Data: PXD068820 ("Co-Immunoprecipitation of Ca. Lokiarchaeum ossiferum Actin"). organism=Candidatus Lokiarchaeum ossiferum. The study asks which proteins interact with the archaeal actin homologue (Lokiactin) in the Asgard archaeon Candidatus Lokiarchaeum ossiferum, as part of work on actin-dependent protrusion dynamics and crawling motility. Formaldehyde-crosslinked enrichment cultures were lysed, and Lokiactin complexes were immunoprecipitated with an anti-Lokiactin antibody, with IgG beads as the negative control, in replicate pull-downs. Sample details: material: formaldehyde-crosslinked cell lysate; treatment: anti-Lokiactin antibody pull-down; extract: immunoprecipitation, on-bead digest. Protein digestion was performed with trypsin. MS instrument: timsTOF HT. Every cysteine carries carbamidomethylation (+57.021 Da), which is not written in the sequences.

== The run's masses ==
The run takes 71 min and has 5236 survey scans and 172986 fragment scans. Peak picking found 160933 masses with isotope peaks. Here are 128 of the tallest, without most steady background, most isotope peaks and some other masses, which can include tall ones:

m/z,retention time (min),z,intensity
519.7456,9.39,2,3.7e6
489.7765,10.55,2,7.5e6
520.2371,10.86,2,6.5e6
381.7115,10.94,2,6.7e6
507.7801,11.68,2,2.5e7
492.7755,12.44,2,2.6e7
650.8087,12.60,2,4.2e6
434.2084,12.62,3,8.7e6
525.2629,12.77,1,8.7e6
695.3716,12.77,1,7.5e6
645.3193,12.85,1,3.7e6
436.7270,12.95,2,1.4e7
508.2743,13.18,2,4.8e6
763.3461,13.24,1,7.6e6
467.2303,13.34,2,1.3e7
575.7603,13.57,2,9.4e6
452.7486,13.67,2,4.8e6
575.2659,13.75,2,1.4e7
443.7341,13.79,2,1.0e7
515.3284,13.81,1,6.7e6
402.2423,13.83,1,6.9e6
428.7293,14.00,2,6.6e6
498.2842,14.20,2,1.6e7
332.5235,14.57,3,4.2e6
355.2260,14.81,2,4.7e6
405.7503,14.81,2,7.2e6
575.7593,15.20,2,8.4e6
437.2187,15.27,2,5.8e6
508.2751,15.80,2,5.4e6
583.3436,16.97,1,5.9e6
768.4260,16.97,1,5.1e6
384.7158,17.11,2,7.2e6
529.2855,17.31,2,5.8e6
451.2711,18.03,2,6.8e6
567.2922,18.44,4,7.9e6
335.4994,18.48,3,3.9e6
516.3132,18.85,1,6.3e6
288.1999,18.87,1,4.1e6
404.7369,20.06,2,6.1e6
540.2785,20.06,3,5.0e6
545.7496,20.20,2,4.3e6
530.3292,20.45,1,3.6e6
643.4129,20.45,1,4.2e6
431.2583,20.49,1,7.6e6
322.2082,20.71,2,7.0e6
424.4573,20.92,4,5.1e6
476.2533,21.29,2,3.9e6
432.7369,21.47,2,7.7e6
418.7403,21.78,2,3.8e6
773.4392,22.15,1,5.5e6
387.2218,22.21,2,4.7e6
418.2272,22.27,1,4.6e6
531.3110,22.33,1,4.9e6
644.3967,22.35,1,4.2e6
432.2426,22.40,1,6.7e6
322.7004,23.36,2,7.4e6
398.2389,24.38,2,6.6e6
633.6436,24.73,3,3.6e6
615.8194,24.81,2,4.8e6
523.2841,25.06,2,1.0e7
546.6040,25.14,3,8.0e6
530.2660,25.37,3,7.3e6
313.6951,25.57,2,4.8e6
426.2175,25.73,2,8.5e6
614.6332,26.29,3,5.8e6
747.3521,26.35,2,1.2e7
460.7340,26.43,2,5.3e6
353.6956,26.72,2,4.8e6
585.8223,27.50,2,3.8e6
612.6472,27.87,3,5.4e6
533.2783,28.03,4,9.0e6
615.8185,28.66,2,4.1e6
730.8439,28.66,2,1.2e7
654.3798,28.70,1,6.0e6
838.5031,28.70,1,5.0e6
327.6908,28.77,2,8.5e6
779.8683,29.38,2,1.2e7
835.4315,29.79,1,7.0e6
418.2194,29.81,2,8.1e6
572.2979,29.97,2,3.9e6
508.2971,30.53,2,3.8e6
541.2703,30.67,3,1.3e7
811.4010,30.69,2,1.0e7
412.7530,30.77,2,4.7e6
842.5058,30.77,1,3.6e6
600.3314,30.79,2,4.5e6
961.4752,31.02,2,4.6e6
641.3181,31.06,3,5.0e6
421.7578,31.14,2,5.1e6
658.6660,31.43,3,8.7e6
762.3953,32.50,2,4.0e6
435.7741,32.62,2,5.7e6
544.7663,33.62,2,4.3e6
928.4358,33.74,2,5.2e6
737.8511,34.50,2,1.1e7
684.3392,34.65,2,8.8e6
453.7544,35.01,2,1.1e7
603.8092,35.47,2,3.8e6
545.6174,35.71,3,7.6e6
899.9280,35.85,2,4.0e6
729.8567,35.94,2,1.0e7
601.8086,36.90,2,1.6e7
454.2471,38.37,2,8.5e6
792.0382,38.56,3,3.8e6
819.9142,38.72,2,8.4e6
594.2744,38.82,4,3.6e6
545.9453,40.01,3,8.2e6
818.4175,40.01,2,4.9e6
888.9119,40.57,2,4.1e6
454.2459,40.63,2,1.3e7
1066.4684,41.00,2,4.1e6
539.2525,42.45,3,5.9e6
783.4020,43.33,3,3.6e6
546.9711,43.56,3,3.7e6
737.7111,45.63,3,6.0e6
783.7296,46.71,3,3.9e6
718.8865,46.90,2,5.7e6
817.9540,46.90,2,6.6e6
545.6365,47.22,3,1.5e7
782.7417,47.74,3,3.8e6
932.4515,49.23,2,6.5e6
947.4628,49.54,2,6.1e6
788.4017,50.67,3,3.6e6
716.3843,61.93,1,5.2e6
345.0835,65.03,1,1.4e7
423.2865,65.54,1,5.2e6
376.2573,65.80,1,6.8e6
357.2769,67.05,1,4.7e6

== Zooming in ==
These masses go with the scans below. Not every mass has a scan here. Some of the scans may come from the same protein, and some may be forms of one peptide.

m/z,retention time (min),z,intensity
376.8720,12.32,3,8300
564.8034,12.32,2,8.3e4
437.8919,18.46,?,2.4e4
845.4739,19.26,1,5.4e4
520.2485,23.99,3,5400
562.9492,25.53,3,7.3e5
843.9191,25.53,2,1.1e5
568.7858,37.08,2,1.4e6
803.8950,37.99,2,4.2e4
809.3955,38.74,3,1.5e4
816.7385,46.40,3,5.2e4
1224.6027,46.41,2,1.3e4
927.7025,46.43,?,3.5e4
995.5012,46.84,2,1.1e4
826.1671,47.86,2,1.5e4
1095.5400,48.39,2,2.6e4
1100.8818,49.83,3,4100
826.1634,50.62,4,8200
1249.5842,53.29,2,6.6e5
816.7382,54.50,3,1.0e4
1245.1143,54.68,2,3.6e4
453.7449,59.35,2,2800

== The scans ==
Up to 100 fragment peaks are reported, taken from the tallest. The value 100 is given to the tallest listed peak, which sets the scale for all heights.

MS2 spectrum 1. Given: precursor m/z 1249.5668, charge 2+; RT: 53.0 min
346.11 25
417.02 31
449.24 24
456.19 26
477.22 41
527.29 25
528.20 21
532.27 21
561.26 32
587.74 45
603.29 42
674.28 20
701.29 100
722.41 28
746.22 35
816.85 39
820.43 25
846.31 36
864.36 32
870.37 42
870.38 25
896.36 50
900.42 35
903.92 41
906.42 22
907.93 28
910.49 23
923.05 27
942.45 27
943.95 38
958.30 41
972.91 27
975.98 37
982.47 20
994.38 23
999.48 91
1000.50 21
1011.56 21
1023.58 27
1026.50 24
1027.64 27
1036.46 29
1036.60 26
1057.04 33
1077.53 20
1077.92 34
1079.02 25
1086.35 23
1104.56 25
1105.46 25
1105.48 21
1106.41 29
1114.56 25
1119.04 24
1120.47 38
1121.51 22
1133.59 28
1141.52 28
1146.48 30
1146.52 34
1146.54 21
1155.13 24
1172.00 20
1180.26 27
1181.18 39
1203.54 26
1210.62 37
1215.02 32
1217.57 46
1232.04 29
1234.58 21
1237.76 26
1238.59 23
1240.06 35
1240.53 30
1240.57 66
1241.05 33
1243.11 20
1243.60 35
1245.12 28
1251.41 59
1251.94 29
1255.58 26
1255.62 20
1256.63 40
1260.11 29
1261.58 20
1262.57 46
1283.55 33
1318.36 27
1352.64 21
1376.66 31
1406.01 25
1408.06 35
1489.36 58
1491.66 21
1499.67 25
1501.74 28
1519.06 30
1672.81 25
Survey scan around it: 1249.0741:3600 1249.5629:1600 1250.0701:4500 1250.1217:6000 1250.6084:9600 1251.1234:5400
Peak annotations: no ion series assigned
Rank 1: not identified

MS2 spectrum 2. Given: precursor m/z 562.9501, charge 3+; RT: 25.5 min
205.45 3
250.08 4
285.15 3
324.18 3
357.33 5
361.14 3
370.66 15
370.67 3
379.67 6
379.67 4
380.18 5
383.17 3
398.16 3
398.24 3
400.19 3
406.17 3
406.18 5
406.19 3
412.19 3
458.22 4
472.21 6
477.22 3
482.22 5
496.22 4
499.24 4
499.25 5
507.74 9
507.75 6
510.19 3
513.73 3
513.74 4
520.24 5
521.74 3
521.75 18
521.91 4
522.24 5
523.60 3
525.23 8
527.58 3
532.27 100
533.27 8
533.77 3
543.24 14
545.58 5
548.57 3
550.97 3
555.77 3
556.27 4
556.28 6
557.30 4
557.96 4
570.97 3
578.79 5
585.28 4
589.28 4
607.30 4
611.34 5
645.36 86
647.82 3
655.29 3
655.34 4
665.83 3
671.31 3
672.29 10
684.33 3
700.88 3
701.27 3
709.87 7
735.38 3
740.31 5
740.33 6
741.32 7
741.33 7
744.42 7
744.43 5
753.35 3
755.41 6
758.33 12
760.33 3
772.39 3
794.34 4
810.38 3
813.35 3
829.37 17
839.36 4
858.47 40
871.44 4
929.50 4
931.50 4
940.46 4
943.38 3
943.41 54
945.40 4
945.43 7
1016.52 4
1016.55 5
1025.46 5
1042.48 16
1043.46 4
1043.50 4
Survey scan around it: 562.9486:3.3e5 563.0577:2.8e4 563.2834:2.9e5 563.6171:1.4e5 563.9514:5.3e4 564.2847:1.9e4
Peak annotations: y5 532.27 | y6 645.36 | y7 744.43 | y8 858.47 | y9 929.50 | y10 1016.55 | b5 543.24 | b7 758.33 | b7++ 379.67 | b8 829.37 | b9 943.41 | b9++ 472.21 | b10 1042.48 | b10++ 521.75 | b13++ 671.31 | y4-NH3 458.22 | b5-H2O 525.23 | b7-H2O 740.31 | b7-NH3 741.32 | b7-H2O++ 370.66 | b8-H2O++ 406.18 | b10-NH3 1025.46 | internal ANVL 398.24
Rank 1: KDDPSQSANVLGEAQK, probability 99%
Source protein: Immunoglobulin G-binding protein A (spa, P38507, Staphylococcus aureus), a common contaminant

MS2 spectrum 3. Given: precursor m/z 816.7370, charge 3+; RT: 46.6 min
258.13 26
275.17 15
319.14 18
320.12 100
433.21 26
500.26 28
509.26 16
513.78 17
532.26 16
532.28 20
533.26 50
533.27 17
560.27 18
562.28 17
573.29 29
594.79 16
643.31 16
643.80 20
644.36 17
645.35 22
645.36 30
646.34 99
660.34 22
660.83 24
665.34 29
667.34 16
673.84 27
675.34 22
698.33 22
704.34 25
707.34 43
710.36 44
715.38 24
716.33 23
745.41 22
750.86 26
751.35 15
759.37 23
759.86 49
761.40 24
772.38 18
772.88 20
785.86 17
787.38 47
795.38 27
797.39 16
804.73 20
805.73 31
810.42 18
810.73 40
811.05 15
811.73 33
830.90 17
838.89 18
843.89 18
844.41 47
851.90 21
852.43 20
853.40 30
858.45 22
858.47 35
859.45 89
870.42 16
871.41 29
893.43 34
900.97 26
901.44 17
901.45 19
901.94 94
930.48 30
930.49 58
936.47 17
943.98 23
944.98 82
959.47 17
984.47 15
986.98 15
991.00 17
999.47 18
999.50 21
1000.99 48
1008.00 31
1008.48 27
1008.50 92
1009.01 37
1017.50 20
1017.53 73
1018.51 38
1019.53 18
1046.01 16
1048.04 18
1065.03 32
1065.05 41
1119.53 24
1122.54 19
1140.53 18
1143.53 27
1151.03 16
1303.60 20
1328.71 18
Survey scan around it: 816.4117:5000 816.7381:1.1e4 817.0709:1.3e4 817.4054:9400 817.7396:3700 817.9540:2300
Peak annotations: y5 533.26 | y6 646.34 | y7 745.41 | y8 859.45 | y9 930.49 | y10 1017.53 | y10++ 509.26 | y11++ 573.29 | y13++ 665.34 | y16++ 844.41 | y17++ 900.97 | y19++ 1008.50 | y20++ 1065.03 | y20+++ 710.36 | b3 320.12 | b4 433.21 | b7 761.40 | b10 1119.53 | b10++ 560.27 | b12 1303.60 | b13++ 716.33 | b14++ 759.86 | b15++ 795.38 | b17++ 901.94 | b19++ 986.98 | y10-H2O 999.50 | y10-H2O++ 500.26 | b12-H2O++ 643.31 | b12-NH3++ 643.80 | b13-H2O++ 707.34 | b14-H2O++ 750.86 | b14-NH3++ 751.35 | b16-NH3++ 843.89 | b17-NH3++ 893.43 | parent-H2O+++ 810.73 | parent-NH3+++ 811.05
Rank 1: N(deam)GFIQSLKDDPSQSANVLGEAQ(deam)K, probability 95%
Source protein: Immunoglobulin G-binding protein A (spa, P38507, Staphylococcus aureus), a common contaminant

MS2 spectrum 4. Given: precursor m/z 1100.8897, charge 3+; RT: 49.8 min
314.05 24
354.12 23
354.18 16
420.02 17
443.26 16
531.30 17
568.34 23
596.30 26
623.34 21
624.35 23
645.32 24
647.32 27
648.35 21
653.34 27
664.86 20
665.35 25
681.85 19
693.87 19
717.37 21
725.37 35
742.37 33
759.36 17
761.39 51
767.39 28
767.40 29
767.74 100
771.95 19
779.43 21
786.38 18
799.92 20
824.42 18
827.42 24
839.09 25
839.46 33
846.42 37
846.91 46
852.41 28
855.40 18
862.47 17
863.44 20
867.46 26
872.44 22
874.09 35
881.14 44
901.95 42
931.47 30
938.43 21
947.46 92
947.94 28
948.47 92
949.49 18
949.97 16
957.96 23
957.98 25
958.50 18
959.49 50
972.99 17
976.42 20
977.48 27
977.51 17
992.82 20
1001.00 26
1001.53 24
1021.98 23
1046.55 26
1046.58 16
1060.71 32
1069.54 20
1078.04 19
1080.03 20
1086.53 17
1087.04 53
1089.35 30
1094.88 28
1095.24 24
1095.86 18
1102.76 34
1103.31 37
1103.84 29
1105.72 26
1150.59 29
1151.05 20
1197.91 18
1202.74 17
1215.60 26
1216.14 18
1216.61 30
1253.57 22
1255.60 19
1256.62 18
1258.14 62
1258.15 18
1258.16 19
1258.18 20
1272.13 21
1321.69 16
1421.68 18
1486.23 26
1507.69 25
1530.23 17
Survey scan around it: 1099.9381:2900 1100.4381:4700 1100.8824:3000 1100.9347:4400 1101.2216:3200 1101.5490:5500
Peak annotations: no ion series assigned
Rank 1: none found

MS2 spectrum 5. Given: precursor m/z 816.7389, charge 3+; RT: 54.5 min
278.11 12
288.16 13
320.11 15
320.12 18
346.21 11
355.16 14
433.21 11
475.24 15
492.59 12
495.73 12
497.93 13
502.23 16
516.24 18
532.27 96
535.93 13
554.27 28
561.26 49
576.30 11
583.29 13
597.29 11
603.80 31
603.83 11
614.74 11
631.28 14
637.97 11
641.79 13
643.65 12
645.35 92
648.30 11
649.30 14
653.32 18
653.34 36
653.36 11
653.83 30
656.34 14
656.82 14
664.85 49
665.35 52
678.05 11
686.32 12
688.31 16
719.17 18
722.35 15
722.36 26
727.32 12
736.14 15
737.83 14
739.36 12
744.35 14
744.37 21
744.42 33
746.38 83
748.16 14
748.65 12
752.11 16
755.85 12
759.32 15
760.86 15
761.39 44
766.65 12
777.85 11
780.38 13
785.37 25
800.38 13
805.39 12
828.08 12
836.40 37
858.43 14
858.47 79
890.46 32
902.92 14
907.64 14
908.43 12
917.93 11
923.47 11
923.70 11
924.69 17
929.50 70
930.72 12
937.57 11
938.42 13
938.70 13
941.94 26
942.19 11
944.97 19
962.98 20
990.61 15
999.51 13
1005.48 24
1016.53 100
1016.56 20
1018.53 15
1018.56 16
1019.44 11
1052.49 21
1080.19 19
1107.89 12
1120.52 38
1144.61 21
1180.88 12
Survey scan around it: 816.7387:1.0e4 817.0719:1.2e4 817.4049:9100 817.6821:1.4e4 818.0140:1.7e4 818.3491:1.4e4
Peak annotations: y3 346.21 | y4 475.24 | y5 532.27 | y6 645.35 | y7 744.42 | y8 858.47 | y9 929.50 | y10 1016.53 | y11 1144.61 | y13++ 664.85 | y14++ 722.36 | b3 320.12 | b4 433.21 | b5 561.26 | b6 648.30 | b7 761.39 | y10-NH3 999.51 | y13-NH3++ 656.34 | b6-NH3 631.28 | b7-NH3 744.35 | b6 13C 649.30 | y13++ 13C 665.35
Rank 1: N(deam)GFIQSLKDDPSQSANVLGEAQK at M+1, probability 50% or N(deam)GFIQ(deam)SLKDDPSQSANVLGEAQK, probability 35% or anything else, probability 15%
Deamidation and a 13C precursor both add about 1 Da.
Source protein: Immunoglobulin G-binding protein A (spa, P38507, Staphylococcus aureus), a common contaminant, if the peptide is right

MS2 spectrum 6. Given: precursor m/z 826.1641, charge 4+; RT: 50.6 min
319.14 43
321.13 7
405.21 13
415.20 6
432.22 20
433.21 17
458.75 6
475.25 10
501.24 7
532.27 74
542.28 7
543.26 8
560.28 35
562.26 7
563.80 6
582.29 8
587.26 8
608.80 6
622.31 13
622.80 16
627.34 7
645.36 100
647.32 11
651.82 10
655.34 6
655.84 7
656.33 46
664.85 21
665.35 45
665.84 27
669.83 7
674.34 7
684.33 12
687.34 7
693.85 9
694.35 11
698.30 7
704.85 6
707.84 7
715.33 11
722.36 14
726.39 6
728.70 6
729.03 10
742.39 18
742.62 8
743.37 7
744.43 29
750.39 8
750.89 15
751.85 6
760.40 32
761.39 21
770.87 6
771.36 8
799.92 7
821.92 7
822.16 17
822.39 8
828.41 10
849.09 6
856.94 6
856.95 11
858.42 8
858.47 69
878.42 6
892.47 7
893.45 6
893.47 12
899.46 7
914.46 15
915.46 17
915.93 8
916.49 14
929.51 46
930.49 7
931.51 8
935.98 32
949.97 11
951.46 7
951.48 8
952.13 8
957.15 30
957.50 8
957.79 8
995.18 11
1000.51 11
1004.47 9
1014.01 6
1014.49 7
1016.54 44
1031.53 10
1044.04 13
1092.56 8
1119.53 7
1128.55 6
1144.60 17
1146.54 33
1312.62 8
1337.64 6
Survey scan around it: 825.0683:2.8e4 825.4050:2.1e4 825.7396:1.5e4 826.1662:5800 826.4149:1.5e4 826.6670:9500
Peak annotations: y13++ 693.85 | y14++ 750.39 | y15++ 799.92 | y16++ 856.94 | y17++ 892.47 | y18++ 935.98 | y26+++ 914.46 | y27+++ 957.15 | b4 432.22 | b5 560.28 | b6 647.32 | b7 760.40 | b12++ 651.82 | y12-H2O++ 656.33 | b4-NH3 415.20 | b5-H2O 542.28 | b5-NH3 543.26 | b7-H2O 742.39 | b7-NH3 743.37 | y13++ 13C 694.35 | y14++ 13C 750.89
Rank 1: NGFIQSLKDDPSQSANVLGEAQKLNDSQ(deam)APK at M+1, probability 30% or NGFIQSLKDDPSQ(deam)SANVLGEAQ(deam)KLNDSQAPK, probability 20% or NGFIQSLKDDPSQ(deam)SANVLGEAQKLNDSQ(deam)APK, probability 15% or NGFIQSLKDDPSQ(deam)SANVLGEAQKLN(deam)DSQAPK, probability 15% or anything else, probability 20%
Source protein: Immunoglobulin G-binding protein A (spa, P38507, Staphylococcus aureus), a common contaminant

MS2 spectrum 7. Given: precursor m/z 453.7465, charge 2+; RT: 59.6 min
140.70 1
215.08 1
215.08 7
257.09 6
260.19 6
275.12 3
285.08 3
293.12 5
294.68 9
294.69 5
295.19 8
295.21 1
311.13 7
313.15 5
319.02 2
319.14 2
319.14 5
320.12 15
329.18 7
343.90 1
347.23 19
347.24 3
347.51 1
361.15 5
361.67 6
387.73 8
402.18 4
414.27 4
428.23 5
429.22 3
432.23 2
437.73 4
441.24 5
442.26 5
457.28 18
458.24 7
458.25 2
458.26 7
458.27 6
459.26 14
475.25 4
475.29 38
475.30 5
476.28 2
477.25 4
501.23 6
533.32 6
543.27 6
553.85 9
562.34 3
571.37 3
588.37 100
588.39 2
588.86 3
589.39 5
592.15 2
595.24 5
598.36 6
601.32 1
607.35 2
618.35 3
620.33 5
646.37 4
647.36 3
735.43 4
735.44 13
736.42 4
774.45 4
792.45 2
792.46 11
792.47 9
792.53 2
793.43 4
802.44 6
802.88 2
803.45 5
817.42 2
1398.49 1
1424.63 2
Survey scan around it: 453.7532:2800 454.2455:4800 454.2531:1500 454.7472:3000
Peak annotations: y2 260.19 | y3 347.23 | y4 475.29 | y5 588.37 | y5++ 294.69 | y6 735.44 | y7 792.46 | b3 319.14 | b4 432.23 | y4-H2O 457.28 | y4-NH3 458.26 | y7-H2O 774.45 | y7-H2O++ 387.73 | internal IQS 329.18 | internal IQSL 442.26
Rank 1: NGFIQSLK, probability 90%
Source protein: Immunoglobulin G-binding protein A (spa, P38507, Staphylococcus aureus), a common contaminant

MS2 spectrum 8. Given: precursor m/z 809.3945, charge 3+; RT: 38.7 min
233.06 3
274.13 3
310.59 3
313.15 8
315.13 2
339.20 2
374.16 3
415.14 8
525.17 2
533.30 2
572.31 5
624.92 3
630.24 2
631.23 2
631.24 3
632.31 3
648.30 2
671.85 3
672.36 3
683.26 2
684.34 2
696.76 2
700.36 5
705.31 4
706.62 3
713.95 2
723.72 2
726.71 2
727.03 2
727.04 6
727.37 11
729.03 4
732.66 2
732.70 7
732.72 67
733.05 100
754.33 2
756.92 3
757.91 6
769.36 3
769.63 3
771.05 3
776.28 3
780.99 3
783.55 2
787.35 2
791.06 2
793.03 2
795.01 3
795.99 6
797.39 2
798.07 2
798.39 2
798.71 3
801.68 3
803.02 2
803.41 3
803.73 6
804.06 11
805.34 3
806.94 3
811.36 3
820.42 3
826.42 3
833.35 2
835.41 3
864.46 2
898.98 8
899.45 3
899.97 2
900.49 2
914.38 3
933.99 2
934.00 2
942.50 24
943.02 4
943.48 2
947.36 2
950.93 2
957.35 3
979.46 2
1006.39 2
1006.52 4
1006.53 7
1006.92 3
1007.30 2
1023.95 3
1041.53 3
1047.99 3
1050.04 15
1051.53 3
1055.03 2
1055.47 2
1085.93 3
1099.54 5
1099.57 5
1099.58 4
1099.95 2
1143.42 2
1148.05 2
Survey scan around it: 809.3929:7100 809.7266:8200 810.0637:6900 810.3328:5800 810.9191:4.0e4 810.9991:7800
Peak annotations: y12++ 671.85 | y13++ 700.36 | y17++ 898.98 | y18++ 942.50 | y19++ 1006.52 | y20++ 1050.04 | y21+++ 732.72 | b4 415.14 | b6 630.24 | b9 914.38 | y18-NH3++ 933.99 | y20-NH3++ 1041.53 | b7-H2O 683.26 | b15-NH3++ 769.36 | b20-NH3++ 1047.99 | parent-H2O+++ 803.41 | parent-NH3+++ 803.73 | y21+++ 13C 733.05 | parent-NH3+++ 13C 804.06
Rank 1: DDPSQSANVLGEAQK(me)LNDSQAPK, probability 15% or DDPSQSANVLGE(me)AQKLNDSQAPK, probability 15% or DDPSQSANVLGEAQKLND(me)SQAPK, probability 10% or anything else, probability 60%
The fragments leave the site open.
Source protein: Immunoglobulin G-binding protein A (spa, P38507, Staphylococcus aureus), a common contaminant, if the peptide is right

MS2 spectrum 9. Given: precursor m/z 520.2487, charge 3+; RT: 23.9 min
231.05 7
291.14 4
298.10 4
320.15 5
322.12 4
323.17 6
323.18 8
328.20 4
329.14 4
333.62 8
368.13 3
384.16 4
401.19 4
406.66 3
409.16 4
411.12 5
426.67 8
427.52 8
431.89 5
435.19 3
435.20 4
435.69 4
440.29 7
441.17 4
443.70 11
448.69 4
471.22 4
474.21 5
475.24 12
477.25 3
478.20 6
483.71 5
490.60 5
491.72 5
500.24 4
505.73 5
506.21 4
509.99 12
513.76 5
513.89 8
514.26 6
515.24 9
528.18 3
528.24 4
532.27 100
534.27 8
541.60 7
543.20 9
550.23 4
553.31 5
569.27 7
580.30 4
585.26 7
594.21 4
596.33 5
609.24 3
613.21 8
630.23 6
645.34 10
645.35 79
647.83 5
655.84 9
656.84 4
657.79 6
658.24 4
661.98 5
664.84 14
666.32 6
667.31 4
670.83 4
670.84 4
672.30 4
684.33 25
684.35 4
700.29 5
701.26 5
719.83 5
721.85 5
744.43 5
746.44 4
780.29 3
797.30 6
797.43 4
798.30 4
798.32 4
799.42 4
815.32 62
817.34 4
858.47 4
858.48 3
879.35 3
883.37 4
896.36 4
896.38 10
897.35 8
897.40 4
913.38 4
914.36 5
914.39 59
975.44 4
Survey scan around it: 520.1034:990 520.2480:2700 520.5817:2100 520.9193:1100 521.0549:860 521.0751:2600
Compared with scan 2, this peptide measures about 128.10 Da lighter. The peaks in common include scan 2's y5, y6, y7 and y8. Moved by the same mass: that scan's b7 to 630.23 (b6 here), b9 to 815.32 (b8 here), b10 to 914.39 (b9 here).
Peak annotations: y4 475.24 | y5 532.27 | y6 645.35 | y6++ 323.18 | y7 744.43 | y8 858.47 | y13++ 664.84 | b5 543.20 | b6 630.23 | b8 815.32 | b9 914.39 | y3-H2O 328.20 | y5-H2O 514.26 | y5-NH3 515.24 | y13-H2O++ 655.84 | b6-NH3 613.21 | b8-H2O 797.30 | b8-NH3 798.30 | b9-H2O 896.38 | b9-NH3 897.35 | internal PSQSA 471.22
Rank 1: DDPSQSANVLGEAQK, probability 99%
Source protein: Immunoglobulin G-binding protein A (spa, P38507, Staphylococcus aureus), a common contaminant

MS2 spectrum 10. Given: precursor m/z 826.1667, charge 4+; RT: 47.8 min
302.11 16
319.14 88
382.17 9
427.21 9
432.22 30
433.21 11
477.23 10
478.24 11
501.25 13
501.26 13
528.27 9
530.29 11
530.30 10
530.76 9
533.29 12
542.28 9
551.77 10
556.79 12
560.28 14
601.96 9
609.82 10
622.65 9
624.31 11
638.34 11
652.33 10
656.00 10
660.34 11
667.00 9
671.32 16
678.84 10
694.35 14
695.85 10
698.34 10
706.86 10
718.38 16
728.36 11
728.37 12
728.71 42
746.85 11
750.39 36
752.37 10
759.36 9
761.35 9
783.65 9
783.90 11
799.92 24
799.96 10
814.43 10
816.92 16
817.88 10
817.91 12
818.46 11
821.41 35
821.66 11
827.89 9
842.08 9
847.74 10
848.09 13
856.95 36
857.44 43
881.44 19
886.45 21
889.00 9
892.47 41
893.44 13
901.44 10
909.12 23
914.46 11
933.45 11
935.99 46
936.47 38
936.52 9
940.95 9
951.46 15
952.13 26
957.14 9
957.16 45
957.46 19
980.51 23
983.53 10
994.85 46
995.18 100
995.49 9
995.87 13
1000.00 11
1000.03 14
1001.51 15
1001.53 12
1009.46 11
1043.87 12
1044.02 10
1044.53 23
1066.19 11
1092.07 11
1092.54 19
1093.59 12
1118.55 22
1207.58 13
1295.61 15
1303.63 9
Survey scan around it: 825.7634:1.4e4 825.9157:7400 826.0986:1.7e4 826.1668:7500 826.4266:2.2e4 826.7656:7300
Peak annotations: y5 530.29 | y9 1001.53 | y9++ 501.26 | y14++ 750.39 | y15++ 799.92 | y16++ 856.95 | y17++ 892.47 | y18++ 935.99 | y18+++ 624.31 | y19++ 1000.00 | y19+++ 667.00 | y21++ 1092.07 | y21+++ 728.37 | y24+++ 847.74 | y26+++ 914.46 | y27+++ 957.14 | y28+++ 994.85 | y29+++ 1043.87 | b3 319.14 | b4 432.22 | b5 560.28 | b10 1118.55 | b14++ 759.36 | b17++ 901.44 | y9-H2O 983.53 | y10-NH3++ 556.79 | b3-NH3 302.11 | b5-H2O 542.28 | b13-H2O++ 706.86 | parent-H2O++++ 821.41 | parent-NH3++++ 821.66 | y21+++ 13C 728.71 | y16++ 13C 857.44 | y28+++ 13C 995.18
Rank 1: NGFIQSLKDDPSQSANVLGEAQKLN(deam)DSQAPK at M+1, probability 60% or NGFIQSLKDDPSQ(deam)SANVLGEAQKLN(deam)DSQAPK, probability 10% or NGFIQSLKDDPSQSAN(deam)VLGEAQKLN(deam)DSQAPK, probability 5% or NGFIQSLKDDPSQ(deam)SANVLGEAQ(deam)KLNDSQAPK, probability 5% or anything else, probability 20%
Source protein: Immunoglobulin G-binding protein A (spa, P38507, Staphylococcus aureus), a common contaminant, if the peptide is right

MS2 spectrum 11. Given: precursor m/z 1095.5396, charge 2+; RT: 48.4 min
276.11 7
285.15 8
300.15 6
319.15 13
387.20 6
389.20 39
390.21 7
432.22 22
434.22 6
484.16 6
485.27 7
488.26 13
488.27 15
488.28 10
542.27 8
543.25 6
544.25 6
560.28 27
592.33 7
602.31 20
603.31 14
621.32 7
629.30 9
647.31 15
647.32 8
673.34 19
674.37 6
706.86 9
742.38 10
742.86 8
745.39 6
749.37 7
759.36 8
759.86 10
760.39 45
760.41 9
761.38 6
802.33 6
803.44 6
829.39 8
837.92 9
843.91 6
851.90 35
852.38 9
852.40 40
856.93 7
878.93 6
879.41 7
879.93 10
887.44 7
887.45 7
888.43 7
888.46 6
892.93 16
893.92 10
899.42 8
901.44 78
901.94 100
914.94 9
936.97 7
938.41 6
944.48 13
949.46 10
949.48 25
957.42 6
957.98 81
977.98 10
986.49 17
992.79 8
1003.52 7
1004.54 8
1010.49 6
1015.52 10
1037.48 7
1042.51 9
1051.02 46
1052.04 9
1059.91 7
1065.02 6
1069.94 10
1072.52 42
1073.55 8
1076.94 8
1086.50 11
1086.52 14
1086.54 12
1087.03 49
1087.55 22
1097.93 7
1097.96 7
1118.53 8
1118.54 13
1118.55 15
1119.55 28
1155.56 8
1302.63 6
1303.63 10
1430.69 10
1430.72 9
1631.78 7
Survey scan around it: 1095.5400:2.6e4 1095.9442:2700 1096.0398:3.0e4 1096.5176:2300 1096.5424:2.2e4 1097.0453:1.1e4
Peak annotations: y4 389.20 | y5 488.27 | y6 602.31 | y7 673.34 | y9 888.43 | y11 1072.52 | y17++ 879.93 | b4 432.22 | b5 560.28 | b6 647.31 | b7 760.39 | b9 1003.52 | b10 1118.54 | b12 1302.63 | b13 1430.69 | b14++ 759.36 | b16++ 851.90 | b17++ 901.44 | b18++ 957.98 | b19++ 986.49 | b20++ 1051.02 | b5-H2O 542.27 | b5-NH3 543.25 | b6-H2O 629.30 | b7-H2O 742.38 | b13-H2O++ 706.86 | b17-NH3++ 892.93 | b18-NH3++ 949.46 | b19-NH3++ 977.98 | b20-NH3++ 1042.51 | parent-H2O++ 1086.54 | parent-NH3++ 1087.03 | internal LGE 300.15 | b14++ 13C 759.86 | b16++ 13C 852.40 | b17++ 13C 901.94 | b12 13C 1303.63
Rank 1: NGFIQSLKDDPSQSANVLGEA, probability 99%
Source protein: Immunoglobulin G-binding protein A (spa, P38507, Staphylococcus aureus), a common contaminant

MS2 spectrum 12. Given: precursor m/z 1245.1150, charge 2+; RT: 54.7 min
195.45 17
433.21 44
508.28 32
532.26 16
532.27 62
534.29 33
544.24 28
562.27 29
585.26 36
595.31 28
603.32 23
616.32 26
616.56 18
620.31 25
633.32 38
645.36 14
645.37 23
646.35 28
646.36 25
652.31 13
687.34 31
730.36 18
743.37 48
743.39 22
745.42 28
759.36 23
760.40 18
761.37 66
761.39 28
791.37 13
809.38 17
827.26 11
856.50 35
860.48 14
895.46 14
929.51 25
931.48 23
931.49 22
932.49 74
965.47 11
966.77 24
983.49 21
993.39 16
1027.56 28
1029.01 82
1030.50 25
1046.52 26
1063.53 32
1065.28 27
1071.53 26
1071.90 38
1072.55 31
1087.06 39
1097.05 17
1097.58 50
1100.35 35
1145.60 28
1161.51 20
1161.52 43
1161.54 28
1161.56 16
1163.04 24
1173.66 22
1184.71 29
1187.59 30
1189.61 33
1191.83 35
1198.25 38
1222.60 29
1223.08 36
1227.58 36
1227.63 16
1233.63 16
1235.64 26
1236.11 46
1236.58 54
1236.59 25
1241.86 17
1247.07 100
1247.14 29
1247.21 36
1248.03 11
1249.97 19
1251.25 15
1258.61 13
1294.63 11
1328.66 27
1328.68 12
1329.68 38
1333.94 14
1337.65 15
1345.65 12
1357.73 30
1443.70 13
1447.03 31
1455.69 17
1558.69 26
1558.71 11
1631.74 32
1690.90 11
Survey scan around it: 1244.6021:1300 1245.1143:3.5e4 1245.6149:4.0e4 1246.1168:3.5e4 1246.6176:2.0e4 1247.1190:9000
Against scan 2, the neutral mass is about 802.39 Da heavier. Shared peaks include scan 2's y5, y6 and y9. Moved by the same mass: scan 2's b5 to 1345.65 (b12 here), b8 to 1631.74 (b15 here).
Peak annotations: y5 532.27 | y6 645.36 | y9 929.51 | y12++ 616.32 | y13 1328.68 | y14 1443.70 | y15 1558.71 | y18++ 965.47 | b7 760.40 | b8 931.49 | b9 1046.52 | b10 1161.56 | b11 1258.61 | b12 1345.65 | b15 1631.74 | b7-NH3 743.37 | b13-H2O 1455.69 | b20-H2O++ 1063.53 | b22-H2O++ 1163.04 | parent-H2O++ 1236.11 | parent-NH3++ 1236.59
Rank 1: NGFIQSLK(carb)DDPSQSANVLGEAQK, probability 90%
Source protein: Immunoglobulin G-binding protein A (spa, P38507, Staphylococcus aureus), a common contaminant

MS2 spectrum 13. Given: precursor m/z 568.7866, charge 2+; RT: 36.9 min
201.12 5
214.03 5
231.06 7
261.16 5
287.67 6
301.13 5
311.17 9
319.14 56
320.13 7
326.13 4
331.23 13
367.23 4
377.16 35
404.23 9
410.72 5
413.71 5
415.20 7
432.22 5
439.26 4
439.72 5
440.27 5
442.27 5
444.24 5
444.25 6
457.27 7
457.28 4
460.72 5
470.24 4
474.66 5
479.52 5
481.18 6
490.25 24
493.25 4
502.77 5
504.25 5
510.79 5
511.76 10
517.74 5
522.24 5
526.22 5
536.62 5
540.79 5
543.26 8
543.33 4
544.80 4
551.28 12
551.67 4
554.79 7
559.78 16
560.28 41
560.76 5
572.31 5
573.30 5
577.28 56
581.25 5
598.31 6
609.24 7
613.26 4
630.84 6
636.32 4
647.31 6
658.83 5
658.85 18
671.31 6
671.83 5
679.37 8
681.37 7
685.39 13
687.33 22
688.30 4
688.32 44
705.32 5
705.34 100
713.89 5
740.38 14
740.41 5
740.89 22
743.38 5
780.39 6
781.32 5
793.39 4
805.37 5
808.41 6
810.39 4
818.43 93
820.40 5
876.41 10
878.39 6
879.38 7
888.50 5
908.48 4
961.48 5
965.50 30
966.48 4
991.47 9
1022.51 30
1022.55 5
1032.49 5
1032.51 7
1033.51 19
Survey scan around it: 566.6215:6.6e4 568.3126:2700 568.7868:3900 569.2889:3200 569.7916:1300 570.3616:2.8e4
Compared with scan 7, the neutral mass is about 230.08 Da heavier. Recurring here: that scan's b3 and b4. Moved by the same mass: scan 7's y6 to 965.50 (y8 here).
Peak annotations: y3 377.16 | y4 490.25 | y5 577.28 | y6 705.34 | y7 818.43 | y8 965.50 | y9 1022.51 | y9++ 511.76 | b3 319.14 | b4 432.22 | b5 560.28 | b6 647.31 | b8 888.50 | y2-H2O 231.06 | y6-H2O 687.33 | y6-NH3 688.32 | b3-H2O 301.13 | b4-NH3 415.20 | b5-NH3 543.26 | b7-NH3 743.38 | b9-H2O++ 493.25 | a4 404.23 | parent-H2O++ 559.78 | internal FI 261.16 | internal IQSL 442.27
Rank 1: NGFIQSLKDD, probability 99%
Source protein: Immunoglobulin G-binding protein A (spa, P38507, Staphylococcus aureus), a common contaminant

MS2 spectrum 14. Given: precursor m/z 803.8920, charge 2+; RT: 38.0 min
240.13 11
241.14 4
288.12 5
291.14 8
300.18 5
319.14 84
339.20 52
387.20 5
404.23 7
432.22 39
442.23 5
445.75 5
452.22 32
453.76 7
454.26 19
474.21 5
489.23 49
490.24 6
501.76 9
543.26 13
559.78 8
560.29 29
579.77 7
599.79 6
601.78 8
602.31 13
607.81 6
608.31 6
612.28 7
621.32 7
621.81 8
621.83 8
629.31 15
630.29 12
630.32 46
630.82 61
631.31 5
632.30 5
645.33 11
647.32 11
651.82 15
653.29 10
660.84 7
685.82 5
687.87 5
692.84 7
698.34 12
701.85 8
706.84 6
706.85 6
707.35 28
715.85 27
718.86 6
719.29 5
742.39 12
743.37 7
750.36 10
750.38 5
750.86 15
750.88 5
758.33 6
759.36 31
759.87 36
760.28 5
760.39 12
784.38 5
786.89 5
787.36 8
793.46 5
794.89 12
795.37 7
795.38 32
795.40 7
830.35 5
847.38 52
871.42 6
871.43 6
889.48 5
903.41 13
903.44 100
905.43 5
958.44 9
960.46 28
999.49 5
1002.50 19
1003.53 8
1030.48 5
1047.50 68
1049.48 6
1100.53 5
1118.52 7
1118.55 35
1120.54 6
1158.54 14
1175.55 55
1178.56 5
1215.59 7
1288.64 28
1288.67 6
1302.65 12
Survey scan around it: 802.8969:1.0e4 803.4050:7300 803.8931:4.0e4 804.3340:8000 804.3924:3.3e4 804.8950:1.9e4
Relative to scan 13, this peptide measures about 470.21 Da heavier. The peaks in common include scan 13's b3, b4, b5 and b6. Moved by the same mass: that scan's y3 to 847.38 (y8 here), y4 to 960.46 (y9 here), y5 to 1047.50 (y10 here), y6 to 1175.55 (y11 here), y7 to 1288.64 (y12 here).
Peak annotations: y5 489.23 | y7 719.29 | y8 847.38 | y9 960.46 | y10 1047.50 | y11 1175.55 | y12 1288.64 | b3 319.14 | b4 432.22 | b5 560.29 | b6 647.32 | b7 760.39 | b9 1003.53 | b10 1118.55 | b10++ 559.78 | b11 1215.59 | b11++ 608.31 | b12 1302.65 | b12++ 651.82 | b13++ 715.85 | b14++ 759.36 | y3-NH3 288.12 | y8-NH3 830.35 | y10-NH3 1030.48 | y11-NH3 1158.54 | y11-NH3++ 579.77 | b5-NH3 543.26 | b6-H2O 629.31 | b6-NH3 630.29 | b7-H2O 742.39 | b7-NH3 743.37 | b10-H2O 1100.53 | b11-NH3++ 599.79 | b13-H2O++ 706.84 | b13-NH3++ 707.35 | b14-H2O++ 750.36 | b14-NH3++ 750.86 | a3 291.14 | a4 404.23 | parent-H2O++ 794.89 | parent-NH3++ 795.37
Rank 1: NGFIQSLKDDPSQSA, probability 99%
Source protein: Immunoglobulin G-binding protein A (spa, P38507, Staphylococcus aureus), a common contaminant

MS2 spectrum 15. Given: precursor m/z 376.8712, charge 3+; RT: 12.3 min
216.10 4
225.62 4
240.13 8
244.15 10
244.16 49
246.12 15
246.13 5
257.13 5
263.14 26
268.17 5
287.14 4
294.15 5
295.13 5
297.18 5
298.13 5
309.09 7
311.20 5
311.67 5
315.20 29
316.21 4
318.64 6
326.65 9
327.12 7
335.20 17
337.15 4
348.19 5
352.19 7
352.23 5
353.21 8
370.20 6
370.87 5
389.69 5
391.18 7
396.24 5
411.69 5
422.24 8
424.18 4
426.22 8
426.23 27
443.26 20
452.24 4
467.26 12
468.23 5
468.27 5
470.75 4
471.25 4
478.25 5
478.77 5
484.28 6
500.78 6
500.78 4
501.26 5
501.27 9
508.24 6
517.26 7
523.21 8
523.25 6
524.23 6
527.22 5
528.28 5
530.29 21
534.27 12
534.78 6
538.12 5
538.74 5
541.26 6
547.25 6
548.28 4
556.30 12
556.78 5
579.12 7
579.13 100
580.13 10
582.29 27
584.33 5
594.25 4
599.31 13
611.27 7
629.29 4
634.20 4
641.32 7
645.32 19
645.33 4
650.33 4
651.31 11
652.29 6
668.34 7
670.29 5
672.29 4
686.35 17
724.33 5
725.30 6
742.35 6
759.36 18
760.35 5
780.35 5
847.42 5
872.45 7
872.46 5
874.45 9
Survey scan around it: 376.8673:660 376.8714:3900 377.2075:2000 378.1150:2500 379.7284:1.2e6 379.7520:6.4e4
Peak annotations: y2 244.16 | y3 315.20 | y4 443.26 | y5 530.29 | y6 645.32 | y7 759.36 | y8 872.45 | y9++ 500.78 | b4 484.28 | b5 599.31 | b6 686.35 | y4-NH3 426.23 | b2-NH3 240.13 | b3-H2O 352.23 | b3-NH3 353.21 | b4-NH3 467.26 | b5-NH3 582.29 | b6-H2O 668.34 | parent-H2O+++ 370.87 | internal SQA 287.14 | internal KLND 471.25
Rank 1: QKLNDSQAPK, probability 99%
Source protein: Immunoglobulin G-binding protein A (spa, P38507, Staphylococcus aureus), a common contaminant

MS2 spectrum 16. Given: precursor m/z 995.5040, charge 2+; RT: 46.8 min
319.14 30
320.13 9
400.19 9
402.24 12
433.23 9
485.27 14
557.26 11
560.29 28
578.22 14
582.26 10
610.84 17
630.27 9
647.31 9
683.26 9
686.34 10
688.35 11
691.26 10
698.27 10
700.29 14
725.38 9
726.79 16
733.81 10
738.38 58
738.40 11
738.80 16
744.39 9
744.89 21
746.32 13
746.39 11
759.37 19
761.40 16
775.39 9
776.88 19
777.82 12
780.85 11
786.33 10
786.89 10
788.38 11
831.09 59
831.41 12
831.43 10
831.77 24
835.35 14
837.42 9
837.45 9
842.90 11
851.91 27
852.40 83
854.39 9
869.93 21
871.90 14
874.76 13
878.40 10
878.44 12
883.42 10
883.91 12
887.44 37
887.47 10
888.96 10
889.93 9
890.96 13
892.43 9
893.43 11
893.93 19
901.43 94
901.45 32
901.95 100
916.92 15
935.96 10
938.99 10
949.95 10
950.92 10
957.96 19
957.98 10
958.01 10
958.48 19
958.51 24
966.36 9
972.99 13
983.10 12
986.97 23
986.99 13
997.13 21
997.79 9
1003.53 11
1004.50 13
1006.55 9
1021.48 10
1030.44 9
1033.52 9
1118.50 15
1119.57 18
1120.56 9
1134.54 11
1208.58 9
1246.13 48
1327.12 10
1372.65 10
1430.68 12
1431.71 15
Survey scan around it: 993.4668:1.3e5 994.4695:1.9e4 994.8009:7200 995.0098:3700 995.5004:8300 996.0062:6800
Compared with scan 11, this peptide measures about 200.07 Da lighter. Recurring here: that scan's b5, b6, b9, b13, b14++, b16++, b17++ and b18++. Moved by the same mass: that scan's y6 to 402.24 (y4 here).
Peak annotations: y4 402.24 | y8 775.39 | b3 319.14 | b5 560.29 | b6 647.31 | b9 1003.53 | b13 1430.68 | b14++ 759.37 | b16++ 851.91 | b17++ 901.45 | b18++ 957.98 | b16-H2O++ 842.90 | b17-H2O++ 892.43 | parent-NH3++ 986.97 | b18++ 13C 958.48
Rank 1: NGFIQSLKDDPSQSANVLG, probability 80% or anything else, probability 20%
Source protein: Immunoglobulin G-binding protein A (spa, P38507, Staphylococcus aureus), a common contaminant, if the peptide is right

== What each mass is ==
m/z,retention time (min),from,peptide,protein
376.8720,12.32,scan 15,QKLNDSQAPK,"spa of Staphylococcus aureus, a contaminant"
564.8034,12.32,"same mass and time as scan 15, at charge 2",QKLNDSQAPK,"spa of Staphylococcus aureus, a contaminant"
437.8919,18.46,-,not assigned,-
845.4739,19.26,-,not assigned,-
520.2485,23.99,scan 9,DDPSQSANVLGEAQK,"spa of Staphylococcus aureus, a contaminant"
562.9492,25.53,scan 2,KDDPSQSANVLGEAQK,"spa of Staphylococcus aureus, a contaminant"
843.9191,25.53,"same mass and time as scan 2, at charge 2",KDDPSQSANVLGEAQK,"spa of Staphylococcus aureus, a contaminant"
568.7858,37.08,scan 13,NGFIQSLKDD,"spa of Staphylococcus aureus, a contaminant"
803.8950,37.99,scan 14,NGFIQSLKDDPSQSA,"spa of Staphylococcus aureus, a contaminant"
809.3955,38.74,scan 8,DDPSQSANVLGEAQK(me)LNDSQAPK (only a guess),"spa of Staphylococcus aureus, a contaminant, if the peptide is right"
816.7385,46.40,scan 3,N(deam)GFIQSLKDDPSQSANVLGEAQ(deam)K,"spa of Staphylococcus aureus, a contaminant"
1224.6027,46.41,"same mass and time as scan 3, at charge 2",N(deam)GFIQSLKDDPSQSANVLGEAQ(deam)K,"spa of Staphylococcus aureus, a contaminant"
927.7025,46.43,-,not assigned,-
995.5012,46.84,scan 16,NGFIQSLKDDPSQSANVLG (uncertain),"spa of Staphylococcus aureus, a contaminant, if the peptide is right"
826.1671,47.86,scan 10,NGFIQSLKDDPSQSANVLGEAQKLN(deam)DSQAPK at M+1 (uncertain),"spa of Staphylococcus aureus, a contaminant, if the peptide is right"
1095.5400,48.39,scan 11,NGFIQSLKDDPSQSANVLGEA,"spa of Staphylococcus aureus, a contaminant"
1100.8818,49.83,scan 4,not assigned,-
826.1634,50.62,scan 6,NGFIQSLKDDPSQSANVLGEAQKLNDSQ(deam)APK at M+1 (modification uncertain),"spa of Staphylococcus aureus, a contaminant"
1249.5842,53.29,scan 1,not assigned,-
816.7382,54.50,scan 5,N(deam)GFIQSLKDDPSQSANVLGEAQK at M+1 (only a guess),"spa of Staphylococcus aureus, a contaminant, if the peptide is right"
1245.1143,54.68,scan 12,NGFIQSLK(carb)DDPSQSANVLGEAQK,"spa of Staphylococcus aureus, a contaminant"
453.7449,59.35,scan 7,NGFIQSLK,"spa of Staphylococcus aureus, a contaminant"

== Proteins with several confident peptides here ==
- Scans 2, 3, 6, 7, 9, 11, 12, 13, 14 and 15: 9 peptides of Immunoglobulin G-binding protein A (spa, P38507, Staphylococcus aureus), a common contaminant. These scans cover residues 62-92 of its 508 residues. Scans 5, 8, 10 and 16 may belong here too.